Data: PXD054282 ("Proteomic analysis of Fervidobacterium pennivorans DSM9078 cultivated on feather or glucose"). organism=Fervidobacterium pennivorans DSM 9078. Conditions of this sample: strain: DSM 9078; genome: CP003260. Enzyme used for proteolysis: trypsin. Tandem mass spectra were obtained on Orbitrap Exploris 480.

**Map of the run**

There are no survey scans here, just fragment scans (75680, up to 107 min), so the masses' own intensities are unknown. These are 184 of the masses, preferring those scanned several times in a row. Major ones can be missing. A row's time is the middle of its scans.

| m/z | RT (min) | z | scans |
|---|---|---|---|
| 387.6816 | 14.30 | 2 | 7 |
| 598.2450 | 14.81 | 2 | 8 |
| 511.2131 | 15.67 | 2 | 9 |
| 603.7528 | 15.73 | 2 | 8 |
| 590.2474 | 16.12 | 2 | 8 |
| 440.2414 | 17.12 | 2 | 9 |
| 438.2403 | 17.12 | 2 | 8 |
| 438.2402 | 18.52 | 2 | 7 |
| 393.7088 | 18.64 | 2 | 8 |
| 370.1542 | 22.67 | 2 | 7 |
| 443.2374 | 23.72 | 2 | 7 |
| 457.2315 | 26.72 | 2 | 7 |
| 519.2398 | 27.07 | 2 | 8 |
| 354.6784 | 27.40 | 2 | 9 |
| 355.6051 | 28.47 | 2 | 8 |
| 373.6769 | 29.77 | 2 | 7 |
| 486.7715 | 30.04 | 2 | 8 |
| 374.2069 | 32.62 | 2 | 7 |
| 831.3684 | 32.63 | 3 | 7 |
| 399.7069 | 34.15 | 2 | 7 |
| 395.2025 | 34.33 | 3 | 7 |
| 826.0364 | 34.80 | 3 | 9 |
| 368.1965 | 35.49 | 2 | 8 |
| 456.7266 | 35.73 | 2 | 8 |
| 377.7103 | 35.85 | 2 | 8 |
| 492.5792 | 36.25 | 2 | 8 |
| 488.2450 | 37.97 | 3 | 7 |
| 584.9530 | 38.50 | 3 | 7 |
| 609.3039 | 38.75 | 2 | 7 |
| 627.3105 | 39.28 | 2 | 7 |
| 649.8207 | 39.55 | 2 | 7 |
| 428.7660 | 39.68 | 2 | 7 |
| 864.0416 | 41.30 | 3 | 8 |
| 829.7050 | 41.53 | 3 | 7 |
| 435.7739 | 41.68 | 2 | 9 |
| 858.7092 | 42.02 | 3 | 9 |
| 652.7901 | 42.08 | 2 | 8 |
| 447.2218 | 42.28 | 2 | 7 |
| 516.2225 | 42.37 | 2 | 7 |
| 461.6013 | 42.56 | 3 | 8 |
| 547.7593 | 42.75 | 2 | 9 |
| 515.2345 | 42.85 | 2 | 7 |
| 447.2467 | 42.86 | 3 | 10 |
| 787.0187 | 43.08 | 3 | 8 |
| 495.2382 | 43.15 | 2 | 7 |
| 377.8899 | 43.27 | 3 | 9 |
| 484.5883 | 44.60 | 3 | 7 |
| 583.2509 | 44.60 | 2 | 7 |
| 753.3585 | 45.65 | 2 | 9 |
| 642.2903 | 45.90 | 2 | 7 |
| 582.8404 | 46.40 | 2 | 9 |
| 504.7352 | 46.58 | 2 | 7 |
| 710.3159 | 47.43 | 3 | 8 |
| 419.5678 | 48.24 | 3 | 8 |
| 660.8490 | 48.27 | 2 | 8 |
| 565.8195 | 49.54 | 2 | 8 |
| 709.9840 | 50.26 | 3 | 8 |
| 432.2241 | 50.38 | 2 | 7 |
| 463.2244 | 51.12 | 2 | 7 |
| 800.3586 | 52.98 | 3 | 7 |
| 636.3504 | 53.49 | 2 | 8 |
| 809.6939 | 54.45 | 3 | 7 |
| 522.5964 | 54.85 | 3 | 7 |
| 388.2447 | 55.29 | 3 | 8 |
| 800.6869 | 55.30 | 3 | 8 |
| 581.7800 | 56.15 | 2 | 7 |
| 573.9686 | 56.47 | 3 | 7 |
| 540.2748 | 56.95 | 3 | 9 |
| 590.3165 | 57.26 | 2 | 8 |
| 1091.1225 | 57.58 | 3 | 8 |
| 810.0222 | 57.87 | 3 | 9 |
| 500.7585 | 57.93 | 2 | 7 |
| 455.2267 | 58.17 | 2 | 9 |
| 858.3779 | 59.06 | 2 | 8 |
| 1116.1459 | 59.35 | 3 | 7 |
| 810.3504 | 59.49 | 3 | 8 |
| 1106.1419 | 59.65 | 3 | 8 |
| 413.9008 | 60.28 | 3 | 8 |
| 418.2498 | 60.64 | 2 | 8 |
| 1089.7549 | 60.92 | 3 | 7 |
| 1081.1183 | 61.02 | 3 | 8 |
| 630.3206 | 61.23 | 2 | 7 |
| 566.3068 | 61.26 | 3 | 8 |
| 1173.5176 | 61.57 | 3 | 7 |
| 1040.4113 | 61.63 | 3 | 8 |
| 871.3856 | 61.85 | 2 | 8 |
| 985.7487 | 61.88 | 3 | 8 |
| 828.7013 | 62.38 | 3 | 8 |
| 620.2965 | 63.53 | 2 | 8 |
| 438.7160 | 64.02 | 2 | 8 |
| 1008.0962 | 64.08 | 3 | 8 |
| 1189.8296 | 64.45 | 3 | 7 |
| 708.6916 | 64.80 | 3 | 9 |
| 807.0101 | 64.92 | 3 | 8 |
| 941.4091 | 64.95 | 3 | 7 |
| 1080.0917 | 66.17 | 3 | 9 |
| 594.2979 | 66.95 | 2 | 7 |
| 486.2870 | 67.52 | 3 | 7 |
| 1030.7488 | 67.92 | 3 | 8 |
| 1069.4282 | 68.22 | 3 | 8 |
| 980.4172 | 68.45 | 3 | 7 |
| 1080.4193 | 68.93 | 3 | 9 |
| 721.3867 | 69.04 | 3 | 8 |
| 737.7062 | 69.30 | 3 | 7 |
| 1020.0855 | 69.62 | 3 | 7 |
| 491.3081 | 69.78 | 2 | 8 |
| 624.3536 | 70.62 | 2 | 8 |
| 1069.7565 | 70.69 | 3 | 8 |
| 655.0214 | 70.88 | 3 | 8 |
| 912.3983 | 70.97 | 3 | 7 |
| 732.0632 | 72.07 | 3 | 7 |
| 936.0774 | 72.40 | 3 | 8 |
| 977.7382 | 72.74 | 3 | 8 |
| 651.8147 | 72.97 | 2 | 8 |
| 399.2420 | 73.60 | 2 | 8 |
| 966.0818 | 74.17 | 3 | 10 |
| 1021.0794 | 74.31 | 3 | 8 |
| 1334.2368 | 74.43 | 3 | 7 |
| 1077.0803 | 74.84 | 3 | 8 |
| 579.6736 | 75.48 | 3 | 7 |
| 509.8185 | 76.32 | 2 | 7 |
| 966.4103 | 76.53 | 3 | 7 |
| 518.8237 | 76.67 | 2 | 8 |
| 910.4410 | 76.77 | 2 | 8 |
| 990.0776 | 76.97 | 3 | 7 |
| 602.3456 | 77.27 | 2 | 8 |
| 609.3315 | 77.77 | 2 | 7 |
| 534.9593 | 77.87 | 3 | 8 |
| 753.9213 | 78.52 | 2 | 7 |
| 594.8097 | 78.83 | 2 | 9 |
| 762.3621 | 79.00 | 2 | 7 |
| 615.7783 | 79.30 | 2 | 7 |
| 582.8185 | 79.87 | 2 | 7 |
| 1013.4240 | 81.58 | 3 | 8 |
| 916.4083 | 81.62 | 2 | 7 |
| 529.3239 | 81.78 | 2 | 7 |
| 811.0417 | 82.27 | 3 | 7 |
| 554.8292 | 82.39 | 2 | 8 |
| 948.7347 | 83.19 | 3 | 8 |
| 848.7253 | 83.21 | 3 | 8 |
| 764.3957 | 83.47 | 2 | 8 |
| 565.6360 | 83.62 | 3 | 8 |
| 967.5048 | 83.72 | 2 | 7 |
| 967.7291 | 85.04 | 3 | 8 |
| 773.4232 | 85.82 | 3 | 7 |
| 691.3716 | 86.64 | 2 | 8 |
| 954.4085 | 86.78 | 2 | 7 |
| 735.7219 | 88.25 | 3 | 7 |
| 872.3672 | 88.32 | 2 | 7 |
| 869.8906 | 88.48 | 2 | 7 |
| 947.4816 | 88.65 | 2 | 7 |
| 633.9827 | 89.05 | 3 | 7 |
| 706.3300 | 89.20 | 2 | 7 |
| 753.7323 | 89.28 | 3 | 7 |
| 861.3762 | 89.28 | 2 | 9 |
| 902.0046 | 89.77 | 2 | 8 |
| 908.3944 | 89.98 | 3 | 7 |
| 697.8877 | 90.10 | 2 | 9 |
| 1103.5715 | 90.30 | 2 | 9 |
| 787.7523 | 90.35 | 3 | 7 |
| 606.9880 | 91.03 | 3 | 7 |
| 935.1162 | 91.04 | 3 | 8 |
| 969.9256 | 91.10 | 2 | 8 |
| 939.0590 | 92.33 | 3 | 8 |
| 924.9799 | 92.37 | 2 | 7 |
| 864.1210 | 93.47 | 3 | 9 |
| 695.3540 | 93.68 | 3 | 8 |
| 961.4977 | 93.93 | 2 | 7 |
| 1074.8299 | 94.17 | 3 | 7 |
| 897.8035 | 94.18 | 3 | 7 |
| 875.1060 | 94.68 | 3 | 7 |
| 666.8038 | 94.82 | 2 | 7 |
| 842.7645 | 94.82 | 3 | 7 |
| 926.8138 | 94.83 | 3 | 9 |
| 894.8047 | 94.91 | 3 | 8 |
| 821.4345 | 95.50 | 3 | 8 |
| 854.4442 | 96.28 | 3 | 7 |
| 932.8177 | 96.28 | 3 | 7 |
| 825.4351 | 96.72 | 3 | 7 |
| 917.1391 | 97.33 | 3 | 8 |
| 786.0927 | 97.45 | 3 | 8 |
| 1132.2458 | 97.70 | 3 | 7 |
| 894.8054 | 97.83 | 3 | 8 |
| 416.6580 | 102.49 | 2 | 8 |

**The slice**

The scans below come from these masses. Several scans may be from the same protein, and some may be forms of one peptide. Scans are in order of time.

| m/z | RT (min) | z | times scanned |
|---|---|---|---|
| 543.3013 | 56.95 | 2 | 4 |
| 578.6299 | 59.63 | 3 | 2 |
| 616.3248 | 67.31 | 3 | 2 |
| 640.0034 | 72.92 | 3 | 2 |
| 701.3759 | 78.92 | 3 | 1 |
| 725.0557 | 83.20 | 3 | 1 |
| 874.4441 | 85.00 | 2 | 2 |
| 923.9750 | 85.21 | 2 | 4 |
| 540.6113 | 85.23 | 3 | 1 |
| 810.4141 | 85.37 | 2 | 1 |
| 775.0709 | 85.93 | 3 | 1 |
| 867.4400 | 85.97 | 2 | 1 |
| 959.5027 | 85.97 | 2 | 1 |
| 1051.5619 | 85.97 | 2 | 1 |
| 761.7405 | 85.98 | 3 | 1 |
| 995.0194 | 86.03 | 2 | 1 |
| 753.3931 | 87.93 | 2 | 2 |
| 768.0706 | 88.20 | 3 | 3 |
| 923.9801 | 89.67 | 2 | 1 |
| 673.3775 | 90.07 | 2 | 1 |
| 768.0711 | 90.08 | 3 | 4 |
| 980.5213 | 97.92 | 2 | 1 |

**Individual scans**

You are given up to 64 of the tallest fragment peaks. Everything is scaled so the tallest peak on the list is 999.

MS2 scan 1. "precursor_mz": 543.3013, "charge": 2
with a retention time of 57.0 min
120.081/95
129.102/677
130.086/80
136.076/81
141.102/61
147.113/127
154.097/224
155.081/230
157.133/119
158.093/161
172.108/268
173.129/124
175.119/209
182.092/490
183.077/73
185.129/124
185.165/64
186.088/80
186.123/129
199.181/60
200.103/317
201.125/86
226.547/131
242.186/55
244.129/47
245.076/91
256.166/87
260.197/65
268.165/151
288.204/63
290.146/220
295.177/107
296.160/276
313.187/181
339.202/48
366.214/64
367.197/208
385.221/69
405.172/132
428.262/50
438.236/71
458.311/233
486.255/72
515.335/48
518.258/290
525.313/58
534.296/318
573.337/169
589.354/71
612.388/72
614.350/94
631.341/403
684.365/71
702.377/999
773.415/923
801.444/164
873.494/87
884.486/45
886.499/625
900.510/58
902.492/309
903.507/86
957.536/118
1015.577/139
Assignment: QAIAALIDRD (confidence 0.50); alternatively QALAALIDRD (confidence 0.50)
Fragment assignments for the first candidate: 157.133 [int. AI-CO]; 172.108 [a2]; 182.092 [b2-H2O]; 183.077 [b2-NH3]; 185.129 [int. AI]; 200.103 [b2]; 256.166 [int. AIA]; 290.146 [y2]; 295.177 [b3-H2O]; 296.160 [b3-NH3]; 313.187 [b3]; 366.214 [b4-H2O]; 367.197 [b4-NH3]; 385.221 [int. IDR]; 405.172 [y3]; 438.236 [b5-NH3]; 518.258 [y4]; 534.296 [precursor-H2O(2+)]; 631.341 [y5]; 684.365 [y6-H2O]; 702.377 [y6]; 773.415 [y7]; 886.499 [y8]; 957.536 [y9]

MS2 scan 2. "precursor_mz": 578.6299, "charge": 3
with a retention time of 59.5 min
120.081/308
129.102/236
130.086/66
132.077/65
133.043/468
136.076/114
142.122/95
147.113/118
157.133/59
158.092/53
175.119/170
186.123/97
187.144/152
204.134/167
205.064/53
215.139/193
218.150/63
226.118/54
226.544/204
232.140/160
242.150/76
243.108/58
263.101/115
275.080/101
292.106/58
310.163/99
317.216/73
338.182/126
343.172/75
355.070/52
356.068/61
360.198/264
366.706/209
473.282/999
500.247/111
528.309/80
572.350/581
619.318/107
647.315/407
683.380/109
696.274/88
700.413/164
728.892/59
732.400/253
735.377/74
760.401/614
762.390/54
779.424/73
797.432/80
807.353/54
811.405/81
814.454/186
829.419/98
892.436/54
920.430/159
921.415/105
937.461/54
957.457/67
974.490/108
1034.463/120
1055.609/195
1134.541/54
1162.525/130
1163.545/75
Assignment: IDRDFIC[+57.0215]NQVLQGR (confidence 0.99)
Fragment assignments: 120.081 [imm F]; 133.043 [imm C(cam)]; 158.092 [y1-NH3]; 175.119 [y1]; 232.140 [y2]; 242.150 [int. LQ]; 243.108 [int. NQ]; 263.101 [int. DF]; 275.080 [int. C[+57.0215]N]; 343.172 [y3-NH3]; 360.198 [y3]; 473.282 [y4]; 500.247 [b4]; 572.350 [y5]; 619.318 [a5]; 647.315 [b5]; 683.380 [y6-NH3]; 700.413 [y6]; 732.400 [a6]; 760.401 [b6]; 797.432 [y7-NH3]; 814.454 [y7]; 892.436 [a7]; 920.430 [b7]; 957.457 [y8-NH3]; 974.490 [y8]; 1034.463 [b8]; 1134.541 [a9]; 1162.525 [b9]

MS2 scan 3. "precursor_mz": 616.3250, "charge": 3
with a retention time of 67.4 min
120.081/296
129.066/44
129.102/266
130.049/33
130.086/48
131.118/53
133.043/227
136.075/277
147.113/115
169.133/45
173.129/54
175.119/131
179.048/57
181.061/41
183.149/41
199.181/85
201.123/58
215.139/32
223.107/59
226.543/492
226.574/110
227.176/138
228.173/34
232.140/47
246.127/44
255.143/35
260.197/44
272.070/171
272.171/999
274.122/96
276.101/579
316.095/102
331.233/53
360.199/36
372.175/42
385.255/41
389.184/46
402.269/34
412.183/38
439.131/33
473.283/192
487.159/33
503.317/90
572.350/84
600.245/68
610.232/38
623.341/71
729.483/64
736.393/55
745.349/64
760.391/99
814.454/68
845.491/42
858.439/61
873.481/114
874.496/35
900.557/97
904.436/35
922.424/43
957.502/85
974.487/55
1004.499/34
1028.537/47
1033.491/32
Compared with scan 2, the neutral mass is about 113.09 Da heavier. Recurring here: scan 2's y1, y2, y3, y4, y5, y7 and y8. Moved by the same mass: that scan's b5 to 760.391 (b6 here), b6 to 873.481 (b7 here).
Assignment: LIDRDFIC[+57.0215]NQVLQGR (confidence 0.99)
Fragment assignments: 120.081 [imm F]; 133.043 [imm C(cam)]; 175.119 [y1]; 199.181 [a2]; 227.176 [b2]; 232.140 [y2]; 360.199 [y3]; 473.283 [y4]; 572.350 [y5]; 760.391 [b6]; 814.454 [y7]; 845.491 [a7]; 858.439 [y14-H2O(2+)]; 873.481 [b7]; 974.487 [y8]

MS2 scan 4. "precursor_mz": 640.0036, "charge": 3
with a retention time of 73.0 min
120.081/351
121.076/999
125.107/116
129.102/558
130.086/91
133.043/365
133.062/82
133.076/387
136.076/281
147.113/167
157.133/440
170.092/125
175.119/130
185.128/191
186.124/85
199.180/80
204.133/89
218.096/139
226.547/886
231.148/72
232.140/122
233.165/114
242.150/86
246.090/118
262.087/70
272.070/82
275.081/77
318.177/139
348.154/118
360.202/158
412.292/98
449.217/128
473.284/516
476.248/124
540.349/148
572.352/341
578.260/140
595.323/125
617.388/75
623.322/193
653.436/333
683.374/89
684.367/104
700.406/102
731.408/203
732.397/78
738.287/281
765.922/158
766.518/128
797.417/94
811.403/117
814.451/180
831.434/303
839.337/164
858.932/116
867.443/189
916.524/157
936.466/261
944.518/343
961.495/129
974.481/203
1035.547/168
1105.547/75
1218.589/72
Relative to scan 3, this peptide measures about 71.04 Da heavier. Shared peaks include that scan's y1, y2, y3, y4, y5, y7 and y8. Shifted by that mass: that scan's b6 to 831.434 (b7 here), b7 to 944.518 (b8 here).
Assignment: ALIDRDFIC[+57.0215]NQVLQGR (confidence 0.99)
Fragment assignments: 120.081 [imm F]; 133.043 [imm C(cam)]; 157.133 [a2]; 175.119 [y1]; 185.128 [b2]; 232.140 [y2]; 360.202 [y3]; 473.284 [y4]; 572.352 [y5]; 684.367 [b6]; 700.406 [y6]; 797.417 [y7-NH3]; 814.451 [y7]; 831.434 [b7]; 858.932 [y14-NH3(2+)]; 867.443 [y14(2+)]; 916.524 [a8]; 944.518 [b8]; 974.481 [y8]; 1218.589 [b10]

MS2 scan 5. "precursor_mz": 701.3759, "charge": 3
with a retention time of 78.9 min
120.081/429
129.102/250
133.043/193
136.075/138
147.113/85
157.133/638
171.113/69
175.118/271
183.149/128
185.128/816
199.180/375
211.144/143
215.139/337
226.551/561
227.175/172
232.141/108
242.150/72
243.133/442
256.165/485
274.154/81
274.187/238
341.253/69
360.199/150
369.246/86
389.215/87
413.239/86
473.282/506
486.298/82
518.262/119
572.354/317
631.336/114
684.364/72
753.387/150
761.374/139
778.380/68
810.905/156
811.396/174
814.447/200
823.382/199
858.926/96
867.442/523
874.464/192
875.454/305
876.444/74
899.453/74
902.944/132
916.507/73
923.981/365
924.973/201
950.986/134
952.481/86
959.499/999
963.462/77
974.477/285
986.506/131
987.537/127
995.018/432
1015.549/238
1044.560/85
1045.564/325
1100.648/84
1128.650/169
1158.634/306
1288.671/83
Assignment: IAALIDRDFIC[+57.0215]NQVLQGR (confidence 0.50); alternatively LAALIDRDFIC[+57.0215]NQVLQGR (confidence 0.50)
Fragment assignments for the first candidate: 120.081 [imm F]; 133.043 [imm C(cam)]; 157.133 [a2]; 175.118 [y1]; 185.128 [b2]; 199.180 [int. LI-CO]; 227.175 [int. LI]; 232.141 [y2]; 242.150 [int. LQ]; 256.165 [b3]; 341.253 [a4]; 360.199 [y3]; 369.246 [b4]; 413.239 [int. ALID]; 473.282 [y4]; 572.354 [y5]; 753.387 [y12(2+)]; 810.905 [y13(2+)]; 814.447 [y7]; 858.926 [y14-NH3(2+)]; 867.442 [y14(2+)]; 923.981 [y15(2+)]; 950.986 [y16-NH3(2+)]; 959.499 [y16(2+)]; 974.477 [y8]; 986.506 [y17-NH3(2+)]; 995.018 [y17(2+)]; 1015.549 [b9]; 1100.648 [a10]; 1128.650 [b10]; 1288.671 [b11]

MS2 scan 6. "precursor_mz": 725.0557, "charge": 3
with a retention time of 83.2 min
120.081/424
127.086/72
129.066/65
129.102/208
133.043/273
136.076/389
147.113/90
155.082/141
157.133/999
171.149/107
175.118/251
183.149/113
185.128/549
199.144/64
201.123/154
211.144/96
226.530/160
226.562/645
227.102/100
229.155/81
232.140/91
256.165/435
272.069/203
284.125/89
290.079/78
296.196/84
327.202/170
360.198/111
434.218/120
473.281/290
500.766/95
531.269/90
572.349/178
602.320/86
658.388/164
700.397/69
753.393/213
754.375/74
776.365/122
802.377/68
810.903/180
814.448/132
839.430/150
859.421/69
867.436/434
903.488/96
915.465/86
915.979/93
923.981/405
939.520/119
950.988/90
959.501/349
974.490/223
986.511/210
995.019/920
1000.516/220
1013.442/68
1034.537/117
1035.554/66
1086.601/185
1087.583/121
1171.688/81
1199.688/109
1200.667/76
Assignment: AIAALIDRDFIC[+57.0215]NQVLQGR (confidence 0.50); alternatively ALAALIDRDFIC[+57.0215]NQVLQGR (confidence 0.50)
Fragment assignments for the first candidate: 120.081 [imm F]; 133.043 [imm C(cam)]; 157.133 [a2]; 175.118 [y1]; 185.128 [b2]; 232.140 [y2]; 256.165 [b3]; 327.202 [b4]; 360.198 [y3]; 473.281 [y4]; 572.349 [y5]; 700.397 [y6]; 753.393 [y12(2+)]; 802.377 [y13-NH3(2+)]; 810.903 [y13(2+)]; 814.448 [y7]; 867.436 [y14(2+)]; 915.465 [y15-NH3(2+)]; 923.981 [y15(2+)]; 939.520 [b9]; 950.988 [y16-NH3(2+)]; 959.501 [y16(2+)]; 974.490 [y8]; 986.511 [y17-NH3(2+)]; 995.019 [y17(2+)]; 1086.601 [b10]; 1087.583 [y9]; 1171.688 [a11]; 1199.688 [b11]

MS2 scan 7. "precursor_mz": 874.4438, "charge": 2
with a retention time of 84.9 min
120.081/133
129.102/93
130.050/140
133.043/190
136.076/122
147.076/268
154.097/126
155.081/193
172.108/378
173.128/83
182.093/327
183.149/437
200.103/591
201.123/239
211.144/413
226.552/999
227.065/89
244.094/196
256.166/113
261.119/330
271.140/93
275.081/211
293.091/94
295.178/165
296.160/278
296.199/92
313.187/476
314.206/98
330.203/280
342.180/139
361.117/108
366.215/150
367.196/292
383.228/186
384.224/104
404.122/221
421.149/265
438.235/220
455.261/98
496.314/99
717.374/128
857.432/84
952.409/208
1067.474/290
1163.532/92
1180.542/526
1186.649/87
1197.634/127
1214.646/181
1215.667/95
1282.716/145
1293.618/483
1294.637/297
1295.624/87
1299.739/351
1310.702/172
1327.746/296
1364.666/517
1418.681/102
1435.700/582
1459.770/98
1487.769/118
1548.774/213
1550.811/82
Assignment: QAIAALIDRDFIC[+57.0215]NQ (confidence 0.50); alternatively QALAALIDRDFIC[+57.0215]NQ (confidence 0.50)
Fragment assignments for the first candidate: 120.081 [imm F]; 130.050 [y1-NH3]; 133.043 [imm C(cam)]; 147.076 [y1]; 172.108 [a2]; 182.093 [b2-H2O]; 200.103 [b2]; 244.094 [y2-NH3]; 256.166 [int. AIA]; 261.119 [y2]; 275.081 [int. C[+57.0215]N]; 295.178 [b3-H2O]; 296.160 [b3-NH3]; 313.187 [b3]; 366.215 [b4-H2O]; 367.196 [b4-NH3]; 384.224 [b4]; 404.122 [y3-NH3]; 421.149 [y3]; 438.235 [b5-NH3]; 455.261 [b5]; 1180.542 [y9]; 1197.634 [b11-NH3]; 1214.646 [b11]; 1293.618 [y10]; 1299.739 [a12]; 1310.702 [b12-NH3]; 1327.746 [b12]; 1364.666 [y11]; 1418.681 [y12-NH3]; 1435.700 [y12]; 1459.770 [a13]; 1487.769 [b13]; 1548.774 [y13]

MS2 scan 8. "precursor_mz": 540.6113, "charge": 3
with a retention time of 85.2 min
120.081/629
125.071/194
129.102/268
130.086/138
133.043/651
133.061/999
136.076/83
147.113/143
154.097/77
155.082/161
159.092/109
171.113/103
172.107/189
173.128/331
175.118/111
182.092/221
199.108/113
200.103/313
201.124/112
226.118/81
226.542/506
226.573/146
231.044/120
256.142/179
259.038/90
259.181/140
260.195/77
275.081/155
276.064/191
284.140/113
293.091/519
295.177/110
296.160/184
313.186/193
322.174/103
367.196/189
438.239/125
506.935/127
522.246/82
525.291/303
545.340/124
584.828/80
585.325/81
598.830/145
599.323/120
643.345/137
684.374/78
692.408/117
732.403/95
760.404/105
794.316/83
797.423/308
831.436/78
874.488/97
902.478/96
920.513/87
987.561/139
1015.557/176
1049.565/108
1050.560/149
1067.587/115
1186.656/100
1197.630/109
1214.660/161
Assignment: QAIAALIDRDFIC[+57.0215]N (confidence 0.45); alternatively QALAALIDRDFIC[+57.0215]N (confidence 0.45)
Fragment assignments for the first candidate: 120.081 [imm F]; 133.043 [imm C(cam)]; 133.061 [y1]; 172.107 [a2]; 182.092 [b2-H2O]; 200.103 [b2]; 275.081 [y2-H2O]; 276.064 [y2-NH3]; 293.091 [y2]; 295.177 [b3-H2O]; 296.160 [b3-NH3]; 313.186 [b3]; 367.196 [b4-NH3]; 438.239 [b5-NH3]; 525.291 [b10-H2O(2+)]; 598.830 [b11-H2O(2+)]; 599.323 [b11-NH3(2+)]; 1049.565 [b10-H2O]; 1050.560 [b10-NH3]; 1067.587 [b10]; 1186.656 [a11]; 1197.630 [b11-NH3]; 1214.660 [b11]

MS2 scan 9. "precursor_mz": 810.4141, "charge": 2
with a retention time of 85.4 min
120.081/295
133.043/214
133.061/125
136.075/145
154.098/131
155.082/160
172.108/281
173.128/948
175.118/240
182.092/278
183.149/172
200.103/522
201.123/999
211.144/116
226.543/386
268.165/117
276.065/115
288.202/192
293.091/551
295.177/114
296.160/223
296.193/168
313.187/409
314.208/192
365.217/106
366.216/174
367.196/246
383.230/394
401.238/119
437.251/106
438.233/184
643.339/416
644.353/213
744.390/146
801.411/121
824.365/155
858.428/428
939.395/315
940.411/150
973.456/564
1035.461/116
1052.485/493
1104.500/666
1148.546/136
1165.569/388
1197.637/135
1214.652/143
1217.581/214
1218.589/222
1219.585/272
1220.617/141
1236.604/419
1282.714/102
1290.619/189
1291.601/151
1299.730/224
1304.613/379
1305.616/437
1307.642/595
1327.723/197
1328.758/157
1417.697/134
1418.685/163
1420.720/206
Assignment: QAIAALIDRDFIC[+57.0215]N (confidence 0.50); alternatively QALAALIDRDFIC[+57.0215]N (confidence 0.50)
Fragment assignments for the first candidate: 120.081 [imm F]; 133.043 [imm C(cam)]; 133.061 [y1]; 172.108 [a2]; 182.092 [b2-H2O]; 200.103 [b2]; 276.065 [y2-NH3]; 293.091 [y2]; 295.177 [b3-H2O]; 296.160 [b3-NH3]; 313.187 [b3]; 366.216 [b4-H2O]; 367.196 [b4-NH3]; 437.251 [b5-H2O]; 438.233 [b5-NH3]; 744.390 [b13(2+)]; 801.411 [precursor-H2O(2+)]; 824.365 [y6]; 939.395 [y7]; 1035.461 [y8-NH3]; 1052.485 [y8]; 1148.546 [y9-NH3]; 1165.569 [y9]; 1197.637 [b11-NH3]; 1214.652 [b11]; 1218.589 [y10-H2O]; 1219.585 [y10-NH3]; 1236.604 [y10]; 1290.619 [y11-NH3]; 1307.642 [y11]; 1327.723 [b12]; 1420.720 [y12]

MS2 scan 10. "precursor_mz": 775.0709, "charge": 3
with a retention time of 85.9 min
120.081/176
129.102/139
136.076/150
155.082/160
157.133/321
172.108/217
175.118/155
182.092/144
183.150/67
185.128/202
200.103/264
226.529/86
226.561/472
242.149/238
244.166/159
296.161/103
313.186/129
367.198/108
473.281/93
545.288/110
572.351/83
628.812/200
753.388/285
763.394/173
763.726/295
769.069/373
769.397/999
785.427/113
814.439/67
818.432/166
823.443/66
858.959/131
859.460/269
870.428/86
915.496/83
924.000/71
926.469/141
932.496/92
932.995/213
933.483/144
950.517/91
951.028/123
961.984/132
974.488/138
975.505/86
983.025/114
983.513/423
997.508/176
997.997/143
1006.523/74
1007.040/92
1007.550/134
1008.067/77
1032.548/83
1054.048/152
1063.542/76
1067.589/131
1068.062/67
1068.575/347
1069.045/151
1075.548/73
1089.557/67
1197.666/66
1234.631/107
Assignment: QAIAALIDRDFIC[+57.0215]NQVLQGR with a sodium ion in place of a proton (+21.982 Da); the site is not settled (confidence 0.20); alternatively QALAALIDRDFIC[+57.0215]NQVLQGR + a sodium ion in place of a proton (+21.982 Da) (site open) (confidence 0.20)
Fragment assignments for the first candidate: 120.081 [imm F]; 157.133 [int. AI-CO]; 172.108 [a2]; 175.118 [y1]; 182.092 [b2-H2O]; 185.128 [int. AI]; 200.103 [b2]; 242.149 [int. LQ]; 296.161 [b3-NH3]; 313.186 [b3]; 367.198 [b4-NH3]; 473.281 [y4]; 545.288 [b10(2+)]; 572.351 [y5]; 753.388 [y12(2+)]; 769.069 [precursor-H2O(3+)]; 769.397 [precursor-NH3(3+)]; 814.439 [y7]; 818.432 [b8]; 926.469 [y15-NH3(2+)]; 961.984 [y16-NH3(2+)]; 974.488 [y8]; 997.508 [y17-NH3(2+)]; 1054.048 [y18-NH3(2+)]; 1089.557 [b10]; 1234.631 [y10]

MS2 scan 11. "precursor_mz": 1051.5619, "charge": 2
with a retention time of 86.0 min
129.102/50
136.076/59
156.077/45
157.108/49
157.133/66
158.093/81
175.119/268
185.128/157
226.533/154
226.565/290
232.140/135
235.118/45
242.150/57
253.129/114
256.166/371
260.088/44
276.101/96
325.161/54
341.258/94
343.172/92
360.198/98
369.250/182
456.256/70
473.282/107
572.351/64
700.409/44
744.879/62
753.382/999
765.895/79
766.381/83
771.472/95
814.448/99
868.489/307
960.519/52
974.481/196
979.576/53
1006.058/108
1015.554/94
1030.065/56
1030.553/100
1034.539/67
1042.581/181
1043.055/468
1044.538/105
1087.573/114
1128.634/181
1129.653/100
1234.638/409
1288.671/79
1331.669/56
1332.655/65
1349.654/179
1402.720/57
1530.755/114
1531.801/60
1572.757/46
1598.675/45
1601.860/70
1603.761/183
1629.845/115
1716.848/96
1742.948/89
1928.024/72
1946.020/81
Assignment: IAALIDRDFIC[+57.0215]NQVLQGR (confidence 0.50); alternatively LAALIDRDFIC[+57.0215]NQVLQGR (confidence 0.50)
Fragment assignments for the first candidate: 157.108 [y1-H2O]; 157.133 [a2]; 158.093 [y1-NH3]; 175.119 [y1]; 185.128 [b2]; 232.140 [y2]; 242.150 [int. LQ]; 256.166 [b3]; 341.258 [a4]; 343.172 [y3-NH3]; 360.198 [y3]; 369.250 [b4]; 456.256 [y4-NH3]; 473.282 [y4]; 572.351 [y5]; 700.409 [y6]; 744.879 [y12-NH3(2+)]; 753.382 [y12(2+)]; 765.895 [b13(2+)]; 814.448 [y7]; 868.489 [b8]; 974.481 [y8]; 1015.554 [b9]; 1043.055 [precursor-NH3(2+)]; 1087.573 [y9]; 1128.634 [b10]; 1234.638 [y10]; 1288.671 [b11]; 1331.669 [y11-H2O]; 1349.654 [y11]; 1402.720 [b12]; 1530.755 [b13]; 1603.761 [y13-NH3]; 1629.845 [b14]; 1716.848 [y14-NH3]; 1742.948 [b15]; 1928.024 [b17]

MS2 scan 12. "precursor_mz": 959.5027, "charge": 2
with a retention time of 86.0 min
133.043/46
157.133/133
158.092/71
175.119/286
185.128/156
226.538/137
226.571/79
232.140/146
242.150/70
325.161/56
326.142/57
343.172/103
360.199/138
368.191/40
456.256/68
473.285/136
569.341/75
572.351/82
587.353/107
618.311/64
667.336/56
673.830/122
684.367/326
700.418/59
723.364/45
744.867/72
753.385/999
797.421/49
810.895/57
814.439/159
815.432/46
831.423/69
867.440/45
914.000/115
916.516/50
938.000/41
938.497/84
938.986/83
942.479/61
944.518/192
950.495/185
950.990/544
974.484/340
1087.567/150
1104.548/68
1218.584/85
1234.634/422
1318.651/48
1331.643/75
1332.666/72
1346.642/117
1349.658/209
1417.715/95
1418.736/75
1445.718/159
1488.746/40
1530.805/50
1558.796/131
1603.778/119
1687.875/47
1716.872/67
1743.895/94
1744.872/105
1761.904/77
Same neutral mass as scan 4, at another charge, but 13 min later. The peaks in common include scan 4's y1, y2, y3, y4, y5, y6, y8 and y14(2+).
Assignment: ALIDRDFIC[+57.0215]NQVLQGR (confidence 0.99)
Fragment assignments: 133.043 [imm C(cam)]; 157.133 [a2]; 158.092 [y1-NH3]; 175.119 [y1]; 185.128 [b2]; 232.140 [y2]; 242.150 [int. LQ]; 343.172 [y3-NH3]; 360.199 [y3]; 456.256 [y4-NH3]; 473.285 [y4]; 569.341 [b5]; 572.351 [y5]; 667.336 [b6-NH3]; 673.830 [b11(2+)]; 684.367 [b6]; 700.418 [y6]; 723.364 [b12(2+)]; 744.867 [y12-NH3(2+)]; 753.385 [y12(2+)]; 797.421 [y7-NH3]; 810.895 [y13(2+)]; 867.440 [y14(2+)]; 944.518 [b8]; 950.495 [precursor-H2O(2+)]; 950.990 [precursor-NH3(2+)]; 974.484 [y8]; 1087.567 [y9]; 1104.548 [b9]; 1218.584 [b10]; 1234.634 [y10]; 1318.651 [a11]; 1331.643 [y11-H2O]; 1346.642 [b11]; 1349.658 [y11]; 1417.715 [a12]; 1445.718 [b12]; 1488.746 [y12-NH3]; 1530.805 [a13]; 1558.796 [b13]; 1603.778 [y13-NH3]; 1743.895 [b15]

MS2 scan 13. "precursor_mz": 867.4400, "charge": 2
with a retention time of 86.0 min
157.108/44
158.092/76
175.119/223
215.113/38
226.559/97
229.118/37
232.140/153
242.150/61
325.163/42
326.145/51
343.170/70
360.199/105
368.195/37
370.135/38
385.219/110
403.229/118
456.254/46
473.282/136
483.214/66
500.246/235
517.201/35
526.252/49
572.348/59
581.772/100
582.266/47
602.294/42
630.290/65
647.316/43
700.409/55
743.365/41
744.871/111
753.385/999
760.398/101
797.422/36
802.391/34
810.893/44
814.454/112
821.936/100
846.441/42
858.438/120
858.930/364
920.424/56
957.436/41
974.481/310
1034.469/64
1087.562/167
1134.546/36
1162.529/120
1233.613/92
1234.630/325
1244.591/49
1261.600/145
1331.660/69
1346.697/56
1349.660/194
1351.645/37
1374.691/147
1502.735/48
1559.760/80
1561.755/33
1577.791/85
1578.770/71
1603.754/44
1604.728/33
Same neutral mass as scan 2, in a different charge state, but 26 min later. Recurring here: that scan's y1, y2, y3, y4, y5, y6, y7 and y8.
Assignment: IDRDFIC[+57.0215]NQVLQGR (confidence 0.99)
Fragment assignments: 157.108 [y1-H2O]; 158.092 [y1-NH3]; 175.119 [y1]; 215.113 [y2-NH3]; 229.118 [b2]; 232.140 [y2]; 242.150 [int. LQ]; 343.170 [y3-NH3]; 360.199 [y3]; 368.195 [b3-NH3]; 385.219 [b3]; 456.254 [y4-NH3]; 473.282 [y4]; 483.214 [b4-NH3]; 500.246 [b4]; 572.348 [y5]; 581.772 [b9(2+)]; 630.290 [b5-NH3]; 647.316 [b5]; 700.409 [y6]; 743.365 [b6-NH3]; 744.871 [y12-NH3(2+)]; 753.385 [y12(2+)]; 760.398 [b6]; 797.422 [y7-NH3]; 802.391 [y13-NH3(2+)]; 810.893 [y13(2+)]; 814.454 [y7]; 858.438 [precursor-H2O(2+)]; 858.930 [precursor-NH3(2+)]; 920.424 [b7]; 974.481 [y8]; 1034.469 [b8]; 1087.562 [y9]; 1162.529 [b9]; 1234.630 [y10]; 1261.600 [b10]; 1331.660 [y11-H2O]; 1349.660 [y11]; 1374.691 [b11]; 1502.735 [b12]; 1559.760 [b13]; 1603.754 [y13-NH3]

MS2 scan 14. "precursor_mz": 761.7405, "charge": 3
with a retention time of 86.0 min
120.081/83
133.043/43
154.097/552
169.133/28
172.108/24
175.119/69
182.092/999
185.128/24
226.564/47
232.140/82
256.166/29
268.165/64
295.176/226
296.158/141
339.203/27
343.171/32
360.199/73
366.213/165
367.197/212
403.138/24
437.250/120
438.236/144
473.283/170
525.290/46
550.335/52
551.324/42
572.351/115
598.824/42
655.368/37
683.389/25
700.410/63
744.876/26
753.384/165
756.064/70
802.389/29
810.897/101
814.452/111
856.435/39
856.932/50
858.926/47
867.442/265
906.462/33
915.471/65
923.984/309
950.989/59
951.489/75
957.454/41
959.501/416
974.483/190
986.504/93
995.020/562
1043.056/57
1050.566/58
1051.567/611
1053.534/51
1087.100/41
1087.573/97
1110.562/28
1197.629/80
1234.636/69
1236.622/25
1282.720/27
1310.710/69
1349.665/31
Assignment: unknown

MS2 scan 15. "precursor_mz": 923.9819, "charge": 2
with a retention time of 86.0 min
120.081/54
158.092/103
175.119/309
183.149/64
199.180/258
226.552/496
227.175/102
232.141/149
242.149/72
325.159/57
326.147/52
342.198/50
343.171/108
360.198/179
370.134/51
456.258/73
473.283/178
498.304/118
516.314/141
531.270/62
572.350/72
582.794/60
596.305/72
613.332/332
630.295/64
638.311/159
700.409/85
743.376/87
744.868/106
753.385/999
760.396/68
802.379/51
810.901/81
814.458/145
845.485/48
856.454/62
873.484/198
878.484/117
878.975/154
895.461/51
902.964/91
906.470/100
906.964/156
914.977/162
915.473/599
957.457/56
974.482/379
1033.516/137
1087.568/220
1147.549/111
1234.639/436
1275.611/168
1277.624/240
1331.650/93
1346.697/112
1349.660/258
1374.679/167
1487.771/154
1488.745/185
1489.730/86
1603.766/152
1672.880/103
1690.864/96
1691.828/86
The same neutral mass as scan 3, in a different charge state, but 19 min later. Shared peaks include that scan's b7, y1, y2, y3, y4, y5, y7 and y8.
Assignment: LIDRDFIC[+57.0215]NQVLQGR (confidence 0.99)
Fragment assignments: 120.081 [imm F]; 158.092 [y1-NH3]; 175.119 [y1]; 199.180 [a2]; 227.175 [b2]; 232.141 [y2]; 242.149 [int. LQ]; 342.198 [b3]; 343.171 [y3-NH3]; 360.198 [y3]; 456.258 [y4-NH3]; 473.283 [y4]; 498.304 [b4]; 572.350 [y5]; 596.305 [b5-NH3]; 613.332 [b5]; 638.311 [b10(2+)]; 700.409 [y6]; 743.376 [b6-NH3]; 744.868 [y12-NH3(2+)]; 753.385 [y12(2+)]; 760.396 [b6]; 802.379 [y13-NH3(2+)]; 810.901 [y13(2+)]; 814.458 [y7]; 845.485 [a7]; 856.454 [b7-NH3]; 873.484 [b7]; 914.977 [precursor-H2O(2+)]; 915.473 [precursor-NH3(2+)]; 957.457 [y8-NH3]; 974.482 [y8]; 1033.516 [b8]; 1087.568 [y9]; 1147.549 [b9]; 1234.639 [y10]; 1275.611 [b10]; 1331.650 [y11-H2O]; 1346.697 [a11]; 1349.660 [y11]; 1374.679 [b11]; 1487.771 [b12]; 1488.745 [y12-NH3]; 1603.766 [y13-NH3]

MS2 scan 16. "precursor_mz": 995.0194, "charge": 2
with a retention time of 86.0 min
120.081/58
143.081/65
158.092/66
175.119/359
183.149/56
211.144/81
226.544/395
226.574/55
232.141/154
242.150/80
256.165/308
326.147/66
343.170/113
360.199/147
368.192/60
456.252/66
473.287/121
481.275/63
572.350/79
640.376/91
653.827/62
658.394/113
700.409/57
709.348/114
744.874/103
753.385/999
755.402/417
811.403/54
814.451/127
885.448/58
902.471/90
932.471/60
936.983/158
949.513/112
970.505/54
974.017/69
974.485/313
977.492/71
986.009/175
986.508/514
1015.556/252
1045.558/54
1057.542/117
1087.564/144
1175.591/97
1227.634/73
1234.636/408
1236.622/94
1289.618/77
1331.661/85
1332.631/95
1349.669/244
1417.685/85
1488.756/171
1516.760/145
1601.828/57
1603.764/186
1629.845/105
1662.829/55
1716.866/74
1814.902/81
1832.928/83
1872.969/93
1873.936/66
Relative to scan 12, the neutral mass is about 71.03 Da heavier. Shared peaks include scan 12's y4, y5, y6, y8, y9, y10, y11 and y12(2+). Shifted by that mass: that scan's b2 to 256.165 (b3 here), b5 to 640.376 (b6 here), b6 to 755.402 (b7 here), b8 to 1015.556 (b9 here), b9 to 1175.591 (b10 here).
Assignment: AALIDRDFIC[+57.0215]NQVLQGR (confidence 0.99)
Fragment assignments: 120.081 [imm F]; 143.081 [b2]; 158.092 [y1-NH3]; 175.119 [y1]; 232.141 [y2]; 242.150 [int. LQ]; 256.165 [b3]; 343.170 [y3-NH3]; 360.199 [y3]; 456.252 [y4-NH3]; 473.287 [y4]; 572.350 [y5]; 640.376 [b6]; 700.409 [y6]; 709.348 [b12(2+)]; 744.874 [y12-NH3(2+)]; 753.385 [y12(2+)]; 755.402 [b7]; 814.451 [y7]; 885.448 [b8-NH3]; 902.471 [b8]; 974.485 [y8]; 986.009 [precursor-H2O(2+)]; 986.508 [precursor-NH3(2+)]; 1015.556 [b9]; 1087.564 [y9]; 1175.591 [b10]; 1234.636 [y10]; 1289.618 [b11]; 1331.661 [y11-H2O]; 1332.631 [y11-NH3]; 1349.669 [y11]; 1417.685 [b12]; 1488.756 [a13]; 1516.760 [b13]; 1603.764 [y13-NH3]; 1629.845 [b14]; 1716.866 [y14-NH3]; 1814.902 [b16]

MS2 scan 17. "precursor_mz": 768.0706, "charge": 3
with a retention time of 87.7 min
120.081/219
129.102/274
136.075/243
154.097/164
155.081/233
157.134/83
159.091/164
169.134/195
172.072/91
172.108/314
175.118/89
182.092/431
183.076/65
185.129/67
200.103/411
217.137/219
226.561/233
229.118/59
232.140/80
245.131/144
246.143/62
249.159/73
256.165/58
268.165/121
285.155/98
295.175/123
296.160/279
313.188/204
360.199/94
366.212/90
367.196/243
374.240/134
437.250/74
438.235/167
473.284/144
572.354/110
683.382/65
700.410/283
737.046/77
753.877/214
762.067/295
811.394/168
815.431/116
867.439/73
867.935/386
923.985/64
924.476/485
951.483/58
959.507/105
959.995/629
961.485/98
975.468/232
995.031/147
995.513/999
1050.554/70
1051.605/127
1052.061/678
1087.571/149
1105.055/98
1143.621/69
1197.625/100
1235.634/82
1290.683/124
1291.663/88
Assignment: QAIAALIDRDFIC[+57.0215]N[+0.9840]QVLQGR (confidence 0.50); alternatively QALAALIDRDFIC[+57.0215]N[+0.9840]QVLQGR (confidence 0.50)
Fragment assignments for the first candidate: 120.081 [imm F]; 157.134 [int. AI-CO]; 172.108 [a2]; 175.118 [y1]; 182.092 [b2-H2O]; 183.076 [b2-NH3]; 185.129 [int. AI]; 200.103 [b2]; 229.118 [int. ID]; 232.140 [y2]; 256.165 [int. AIA]; 295.175 [b3-H2O]; 296.160 [b3-NH3]; 313.188 [b3]; 360.199 [y3]; 366.212 [b4-H2O]; 367.196 [b4-NH3]; 437.250 [b5-H2O]; 438.235 [b5-NH3]; 473.284 [y4]; 572.354 [y5]; 683.382 [y6-NH3]; 700.410 [y6]; 753.877 [y12(2+)]; 762.067 [precursor-H2O(3+)]; 811.394 [y13(2+)]; 815.431 [y7]; 867.935 [y14(2+)]; 924.476 [y15(2+)]; 951.483 [y16-NH3(2+)]; 959.995 [y16(2+)]; 975.468 [y8]; 995.513 [y17(2+)]; 1050.554 [b10-NH3]; 1052.061 [y18(2+)]; 1087.571 [y19(2+)]; 1197.625 [b11-NH3]

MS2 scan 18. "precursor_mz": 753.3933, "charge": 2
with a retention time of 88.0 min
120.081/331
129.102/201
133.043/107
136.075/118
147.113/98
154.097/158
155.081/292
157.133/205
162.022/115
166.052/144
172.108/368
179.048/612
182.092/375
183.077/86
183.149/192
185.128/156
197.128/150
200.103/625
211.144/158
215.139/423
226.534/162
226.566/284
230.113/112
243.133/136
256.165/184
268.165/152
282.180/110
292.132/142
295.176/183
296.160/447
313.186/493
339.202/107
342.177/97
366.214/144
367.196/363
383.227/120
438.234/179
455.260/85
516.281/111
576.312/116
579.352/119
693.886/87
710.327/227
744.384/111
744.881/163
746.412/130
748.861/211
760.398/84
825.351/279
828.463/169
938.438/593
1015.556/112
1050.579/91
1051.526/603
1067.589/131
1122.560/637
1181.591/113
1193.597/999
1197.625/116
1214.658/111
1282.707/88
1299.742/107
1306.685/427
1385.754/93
Assignment: QAIAALIDRDFIC[+57.0215] (confidence 0.50); alternatively QALAALIDRDFIC[+57.0215] (confidence 0.50)
Fragment assignments for the first candidate: 120.081 [imm F]; 133.043 [imm C(cam)]; 157.133 [int. AI-CO]; 172.108 [a2]; 179.048 [y1]; 182.092 [b2-H2O]; 183.077 [b2-NH3]; 185.128 [int. AI]; 200.103 [b2]; 256.165 [int. AIA]; 292.132 [y2]; 295.176 [b3-H2O]; 296.160 [b3-NH3]; 313.186 [b3]; 366.214 [b4-H2O]; 367.196 [b4-NH3]; 438.234 [b5-NH3]; 455.260 [b5]; 710.327 [y5]; 744.384 [precursor-H2O(2+)]; 744.881 [precursor-NH3(2+)]; 825.351 [y6]; 938.438 [y7]; 1051.526 [y8]; 1067.589 [b10]; 1122.560 [y9]; 1193.597 [y10]; 1197.625 [b11-NH3]; 1214.658 [b11]; 1306.685 [y11]

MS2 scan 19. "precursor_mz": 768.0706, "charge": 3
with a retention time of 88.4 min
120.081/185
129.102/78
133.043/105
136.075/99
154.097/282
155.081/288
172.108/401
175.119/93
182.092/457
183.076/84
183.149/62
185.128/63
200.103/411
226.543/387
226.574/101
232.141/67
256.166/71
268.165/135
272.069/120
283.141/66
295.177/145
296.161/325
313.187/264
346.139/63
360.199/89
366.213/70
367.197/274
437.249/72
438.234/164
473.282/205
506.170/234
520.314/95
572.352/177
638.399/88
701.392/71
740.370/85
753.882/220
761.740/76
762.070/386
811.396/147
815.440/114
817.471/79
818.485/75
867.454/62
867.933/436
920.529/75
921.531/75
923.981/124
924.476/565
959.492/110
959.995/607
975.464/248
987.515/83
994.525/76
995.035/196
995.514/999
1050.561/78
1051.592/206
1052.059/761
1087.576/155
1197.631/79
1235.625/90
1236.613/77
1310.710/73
Assignment: QAIAALIDRDFIC[+57.0215]NQ[+0.9840]VLQGR (confidence 0.45); alternatively QALAALIDRDFIC[+57.0215]NQ[+0.9840]VLQGR (confidence 0.45)
Fragment assignments for the first candidate: 120.081 [imm F]; 133.043 [imm C(cam)]; 172.108 [a2]; 175.119 [y1]; 182.092 [b2-H2O]; 183.076 [b2-NH3]; 185.128 [int. AI]; 200.103 [b2]; 232.141 [y2]; 256.166 [int. AIA]; 295.177 [b3-H2O]; 296.161 [b3-NH3]; 313.187 [b3]; 360.199 [y3]; 366.213 [b4-H2O]; 367.197 [b4-NH3]; 437.249 [b5-H2O]; 438.234 [b5-NH3]; 473.282 [y4]; 572.352 [y5]; 701.392 [y6]; 753.882 [y12(2+)]; 762.070 [precursor-H2O(3+)]; 811.396 [y13(2+)]; 815.440 [y7]; 867.933 [y14(2+)]; 924.476 [y15(2+)]; 959.995 [y16(2+)]; 975.464 [y8]; 995.514 [y17(2+)]; 1050.561 [b10-NH3]; 1052.059 [y18(2+)]; 1087.576 [y19(2+)]; 1197.631 [b11-NH3]; 1235.625 [y10]; 1310.710 [b12-NH3]

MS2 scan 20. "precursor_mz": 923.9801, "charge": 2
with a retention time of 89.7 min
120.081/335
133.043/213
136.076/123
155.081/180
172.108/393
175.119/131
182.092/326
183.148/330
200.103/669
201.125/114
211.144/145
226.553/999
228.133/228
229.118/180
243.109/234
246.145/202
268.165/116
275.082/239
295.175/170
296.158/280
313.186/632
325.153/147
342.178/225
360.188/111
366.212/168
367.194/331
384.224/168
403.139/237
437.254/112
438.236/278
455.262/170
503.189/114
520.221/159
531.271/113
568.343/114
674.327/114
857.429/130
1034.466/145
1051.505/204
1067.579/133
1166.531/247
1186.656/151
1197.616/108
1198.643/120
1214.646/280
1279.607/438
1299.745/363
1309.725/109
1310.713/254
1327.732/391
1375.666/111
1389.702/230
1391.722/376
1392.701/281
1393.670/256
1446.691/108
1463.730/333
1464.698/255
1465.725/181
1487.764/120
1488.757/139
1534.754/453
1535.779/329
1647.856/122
Assignment: QAIAALIDRDFIC[+57.0215]NQV (confidence 0.50); alternatively QALAALIDRDFIC[+57.0215]NQV (confidence 0.50)
Fragment assignments for the first candidate: 120.081 [imm F]; 133.043 [imm C(cam)]; 172.108 [a2]; 182.092 [b2-H2O]; 200.103 [b2]; 228.133 [y2-H2O]; 229.118 [y2-NH3]; 243.109 [int. NQ]; 246.145 [y2]; 275.082 [int. C[+57.0215]N]; 295.175 [b3-H2O]; 296.158 [b3-NH3]; 313.186 [b3]; 342.178 [y3-H2O]; 360.188 [y3]; 366.212 [b4-H2O]; 367.194 [b4-NH3]; 384.224 [b4]; 403.139 [int. C[+57.0215]NQ]; 437.254 [b5-H2O]; 438.236 [b5-NH3]; 455.262 [b5]; 503.189 [y4-NH3]; 520.221 [y4]; 568.343 [b6]; 1034.466 [y8-NH3]; 1051.505 [y8]; 1067.579 [b10]; 1166.531 [y9]; 1186.656 [a11]; 1197.616 [b11-NH3]; 1214.646 [b11]; 1279.607 [y10]; 1299.745 [a12]; 1309.725 [b12-H2O]; 1310.713 [b12-NH3]; 1327.732 [b12]; 1375.666 [y11-NH3]; 1392.701 [y11]; 1446.691 [y12-NH3]; 1463.730 [y12]; 1487.764 [b13]; 1488.757 [b13 iso1]; 1534.754 [y13]; 1647.856 [y14]

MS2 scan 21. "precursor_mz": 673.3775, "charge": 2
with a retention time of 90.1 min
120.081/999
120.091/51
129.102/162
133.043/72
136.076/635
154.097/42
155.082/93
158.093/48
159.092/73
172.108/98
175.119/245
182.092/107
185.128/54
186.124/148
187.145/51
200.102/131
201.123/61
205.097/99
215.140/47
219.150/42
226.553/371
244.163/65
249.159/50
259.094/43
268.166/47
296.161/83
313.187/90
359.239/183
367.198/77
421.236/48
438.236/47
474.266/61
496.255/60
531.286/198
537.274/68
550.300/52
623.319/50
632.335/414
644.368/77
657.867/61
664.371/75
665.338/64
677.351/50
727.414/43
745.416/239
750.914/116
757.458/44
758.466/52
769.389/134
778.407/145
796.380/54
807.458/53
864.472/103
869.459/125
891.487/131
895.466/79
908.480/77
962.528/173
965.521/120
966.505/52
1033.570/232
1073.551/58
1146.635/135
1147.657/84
Assignment: QAIAALIDRDFI (confidence 0.50); alternatively QALAALIDRDFI (confidence 0.50)
Fragment assignments for the first candidate: 120.081 [imm F]; 172.108 [a2]; 182.092 [b2-H2O]; 200.102 [b2]; 296.161 [b3-NH3]; 313.187 [b3]; 367.198 [b4-NH3]; 438.236 [b5-NH3]; 550.300 [y4]; 664.371 [precursor-H2O(2+)]; 665.338 [y5]; 778.407 [y6]; 891.487 [y7]; 962.528 [y8]; 1033.570 [y9]; 1146.635 [y10]

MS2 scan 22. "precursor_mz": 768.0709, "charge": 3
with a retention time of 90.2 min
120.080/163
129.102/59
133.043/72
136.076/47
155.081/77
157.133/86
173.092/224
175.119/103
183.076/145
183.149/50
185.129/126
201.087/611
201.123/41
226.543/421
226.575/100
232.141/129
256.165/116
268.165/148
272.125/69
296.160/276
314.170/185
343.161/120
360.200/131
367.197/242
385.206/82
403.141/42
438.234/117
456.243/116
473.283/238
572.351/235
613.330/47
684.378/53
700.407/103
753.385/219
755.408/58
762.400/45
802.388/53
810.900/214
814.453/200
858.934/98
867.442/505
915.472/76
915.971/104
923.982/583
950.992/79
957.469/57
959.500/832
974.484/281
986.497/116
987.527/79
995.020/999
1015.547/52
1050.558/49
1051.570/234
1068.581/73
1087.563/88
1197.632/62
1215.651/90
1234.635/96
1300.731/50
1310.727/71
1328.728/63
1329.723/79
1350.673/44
Assignment: Q[+0.9840]AIAALIDRDFIC[+57.0215]NQVLQGR (confidence 0.50); alternatively Q[+0.9840]ALAALIDRDFIC[+57.0215]NQVLQGR (confidence 0.50)
Fragment assignments for the first candidate: 120.080 [imm F]; 133.043 [imm C(cam)]; 157.133 [int. AI-CO]; 173.092 [a2]; 175.119 [y1]; 183.076 [b2-H2O]; 185.129 [int. AI]; 201.087 [b2]; 232.141 [y2]; 256.165 [int. AIA]; 296.160 [b3-H2O]; 314.170 [b3]; 360.200 [y3]; 367.197 [b4-H2O]; 385.206 [b4]; 403.141 [int. C[+57.0215]NQ]; 438.234 [b5-H2O]; 456.243 [b5]; 473.283 [y4]; 572.351 [y5]; 700.407 [y6]; 753.385 [y12(2+)]; 762.400 [precursor-NH3(3+)]; 802.388 [y13-NH3(2+)]; 810.900 [y13(2+)]; 814.453 [y7]; 858.934 [y14-NH3(2+)]; 867.442 [y14(2+)]; 915.472 [b16(2+)]; 915.971 [b16(2+) iso1]; 923.982 [y15(2+)]; 950.992 [y16-NH3(2+)]; 957.469 [y8-NH3]; 959.500 [y16(2+)]; 974.484 [y8]; 986.497 [y17-NH3(2+)]; 995.020 [y17(2+)]; 1050.558 [b10-H2O]; 1051.570 [y18(2+)]; 1068.581 [b10]; 1087.563 [y9]; 1197.632 [b11-H2O]; 1215.651 [b11]; 1234.635 [y10]; 1300.731 [a12]; 1328.728 [b12]; 1329.723 [b12 iso1]

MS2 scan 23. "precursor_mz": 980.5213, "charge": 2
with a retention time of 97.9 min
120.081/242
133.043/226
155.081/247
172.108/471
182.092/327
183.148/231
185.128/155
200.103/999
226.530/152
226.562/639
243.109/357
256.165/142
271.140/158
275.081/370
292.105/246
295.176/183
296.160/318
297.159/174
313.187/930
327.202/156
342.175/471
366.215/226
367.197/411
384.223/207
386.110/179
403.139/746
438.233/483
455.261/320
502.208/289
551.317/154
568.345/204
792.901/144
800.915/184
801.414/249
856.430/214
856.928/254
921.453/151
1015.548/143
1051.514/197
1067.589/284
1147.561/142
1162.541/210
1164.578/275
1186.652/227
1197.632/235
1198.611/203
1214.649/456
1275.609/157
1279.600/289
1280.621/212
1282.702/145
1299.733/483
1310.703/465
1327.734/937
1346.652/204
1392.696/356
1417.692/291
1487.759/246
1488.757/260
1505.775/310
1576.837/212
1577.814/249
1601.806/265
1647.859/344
Assignment: QAIAALIDRDFIC[+57.0215]NQVL (confidence 0.50); alternatively QALAALIDRDFIC[+57.0215]NQVL (confidence 0.50)
Fragment assignments for the first candidate: 120.081 [imm F]; 133.043 [imm C(cam)]; 172.108 [a2]; 182.092 [b2-H2O]; 185.128 [int. AI]; 200.103 [b2]; 243.109 [int. NQ]; 256.165 [int. AIA]; 275.081 [int. C[+57.0215]N]; 295.176 [b3-H2O]; 296.160 [b3-NH3]; 313.187 [b3]; 327.202 [int. AIAA]; 342.175 [int. NQV]; 366.215 [b4-H2O]; 367.197 [b4-NH3]; 384.223 [b4]; 403.139 [int. C[+57.0215]NQ]; 438.233 [b5-NH3]; 455.261 [b5]; 502.208 [int. C[+57.0215]NQV]; 551.317 [b6-NH3]; 568.345 [b6]; 792.901 [b14-NH3(2+)]; 801.414 [b14(2+)]; 856.430 [b15-H2O(2+)]; 856.928 [b15-NH3(2+)]; 1067.589 [b10]; 1147.561 [y9-NH3]; 1164.578 [y9]; 1186.652 [a11]; 1197.632 [b11-NH3]; 1214.649 [b11]; 1279.600 [y10]; 1299.733 [a12]; 1310.703 [b12-NH3]; 1327.734 [b12]; 1392.696 [y11]; 1487.759 [b13]; 1488.757 [y12-NH3]; 1505.775 [y12]; 1601.806 [b14]; 1647.859 [y14]

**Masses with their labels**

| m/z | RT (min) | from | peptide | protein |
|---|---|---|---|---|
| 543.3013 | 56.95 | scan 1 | QAIAALIDRD (I or L uncertain) | ABC-type dipeptide transport system, periplasmic component (H9UDD8) |
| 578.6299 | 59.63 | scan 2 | IDRDFIC[+57.0215]NQVLQGR | ABC-type dipeptide transport system, periplasmic component (H9UDD8) |
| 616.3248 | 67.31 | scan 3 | LIDRDFIC[+57.0215]NQVLQGR | ABC-type dipeptide transport system, periplasmic component (H9UDD8) |
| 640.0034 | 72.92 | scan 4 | ALIDRDFIC[+57.0215]NQVLQGR | ABC-type dipeptide transport system, periplasmic component (H9UDD8) |
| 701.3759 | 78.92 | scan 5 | IAALIDRDFIC[+57.0215]NQVLQGR (I or L uncertain) | ABC-type dipeptide transport system, periplasmic component (H9UDD8) |
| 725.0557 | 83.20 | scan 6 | AIAALIDRDFIC[+57.0215]NQVLQGR (I or L uncertain) | ABC-type dipeptide transport system, periplasmic component (H9UDD8) |
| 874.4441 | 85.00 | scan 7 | QAIAALIDRDFIC[+57.0215]NQ (I or L uncertain) | ABC-type dipeptide transport system, periplasmic component (H9UDD8) |
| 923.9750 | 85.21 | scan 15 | LIDRDFIC[+57.0215]NQVLQGR | ABC-type dipeptide transport system, periplasmic component (H9UDD8) |
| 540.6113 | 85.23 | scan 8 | QAIAALIDRDFIC[+57.0215]N (I or L uncertain) | ABC-type dipeptide transport system, periplasmic component (H9UDD8) |
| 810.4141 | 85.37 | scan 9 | QAIAALIDRDFIC[+57.0215]N (I or L uncertain) | ABC-type dipeptide transport system, periplasmic component (H9UDD8) |
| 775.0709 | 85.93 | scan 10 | QAIAALIDRDFIC[+57.0215]NQVLQGR and a sodium ion in place of a proton (+21.982 Da), position not fixed by the fragments (only a guess) | ABC-type dipeptide transport system, periplasmic component (H9UDD8), if the peptide is right |
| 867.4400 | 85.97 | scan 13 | IDRDFIC[+57.0215]NQVLQGR | ABC-type dipeptide transport system, periplasmic component (H9UDD8) |
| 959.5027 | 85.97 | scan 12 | ALIDRDFIC[+57.0215]NQVLQGR | ABC-type dipeptide transport system, periplasmic component (H9UDD8) |
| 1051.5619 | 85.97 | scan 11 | IAALIDRDFIC[+57.0215]NQVLQGR (I or L uncertain) | ABC-type dipeptide transport system, periplasmic component (H9UDD8) |
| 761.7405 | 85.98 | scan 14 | not assigned | - |
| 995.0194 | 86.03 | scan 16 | AALIDRDFIC[+57.0215]NQVLQGR | ABC-type dipeptide transport system, periplasmic component (H9UDD8) |
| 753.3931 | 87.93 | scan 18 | QAIAALIDRDFIC[+57.0215] (I or L uncertain) | ABC-type dipeptide transport system, periplasmic component (H9UDD8) |
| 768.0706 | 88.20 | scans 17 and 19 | QAIAALIDRDFIC[+57.0215]N[+0.9840]QVLQGR (I or L uncertain) | ABC-type dipeptide transport system, periplasmic component (H9UDD8) |
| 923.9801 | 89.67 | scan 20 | QAIAALIDRDFIC[+57.0215]NQV (I or L uncertain) | ABC-type dipeptide transport system, periplasmic component (H9UDD8) |
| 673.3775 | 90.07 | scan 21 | QAIAALIDRDFI (I or L uncertain) | ABC-type dipeptide transport system, periplasmic component (H9UDD8) |
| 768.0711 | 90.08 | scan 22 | Q[+0.9840]AIAALIDRDFIC[+57.0215]NQVLQGR (I or L uncertain) | ABC-type dipeptide transport system, periplasmic component (H9UDD8) |
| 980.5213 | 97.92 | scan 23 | QAIAALIDRDFIC[+57.0215]NQVL (I or L uncertain) | ABC-type dipeptide transport system, periplasmic component (H9UDD8) |

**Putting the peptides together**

- Scans 1, 2, 3, 4, 5, 6, 7, 8, 9, 11, 12, 13, 15, 16, 17, 18, 19, 20, 21, 22 and 23: 14 peptides of ABC-type dipeptide transport system, periplasmic component (Ferpe_1462, H9UDD8). These scans cover residues 340-359 of its 604 residues. Scan 10 may belong here too.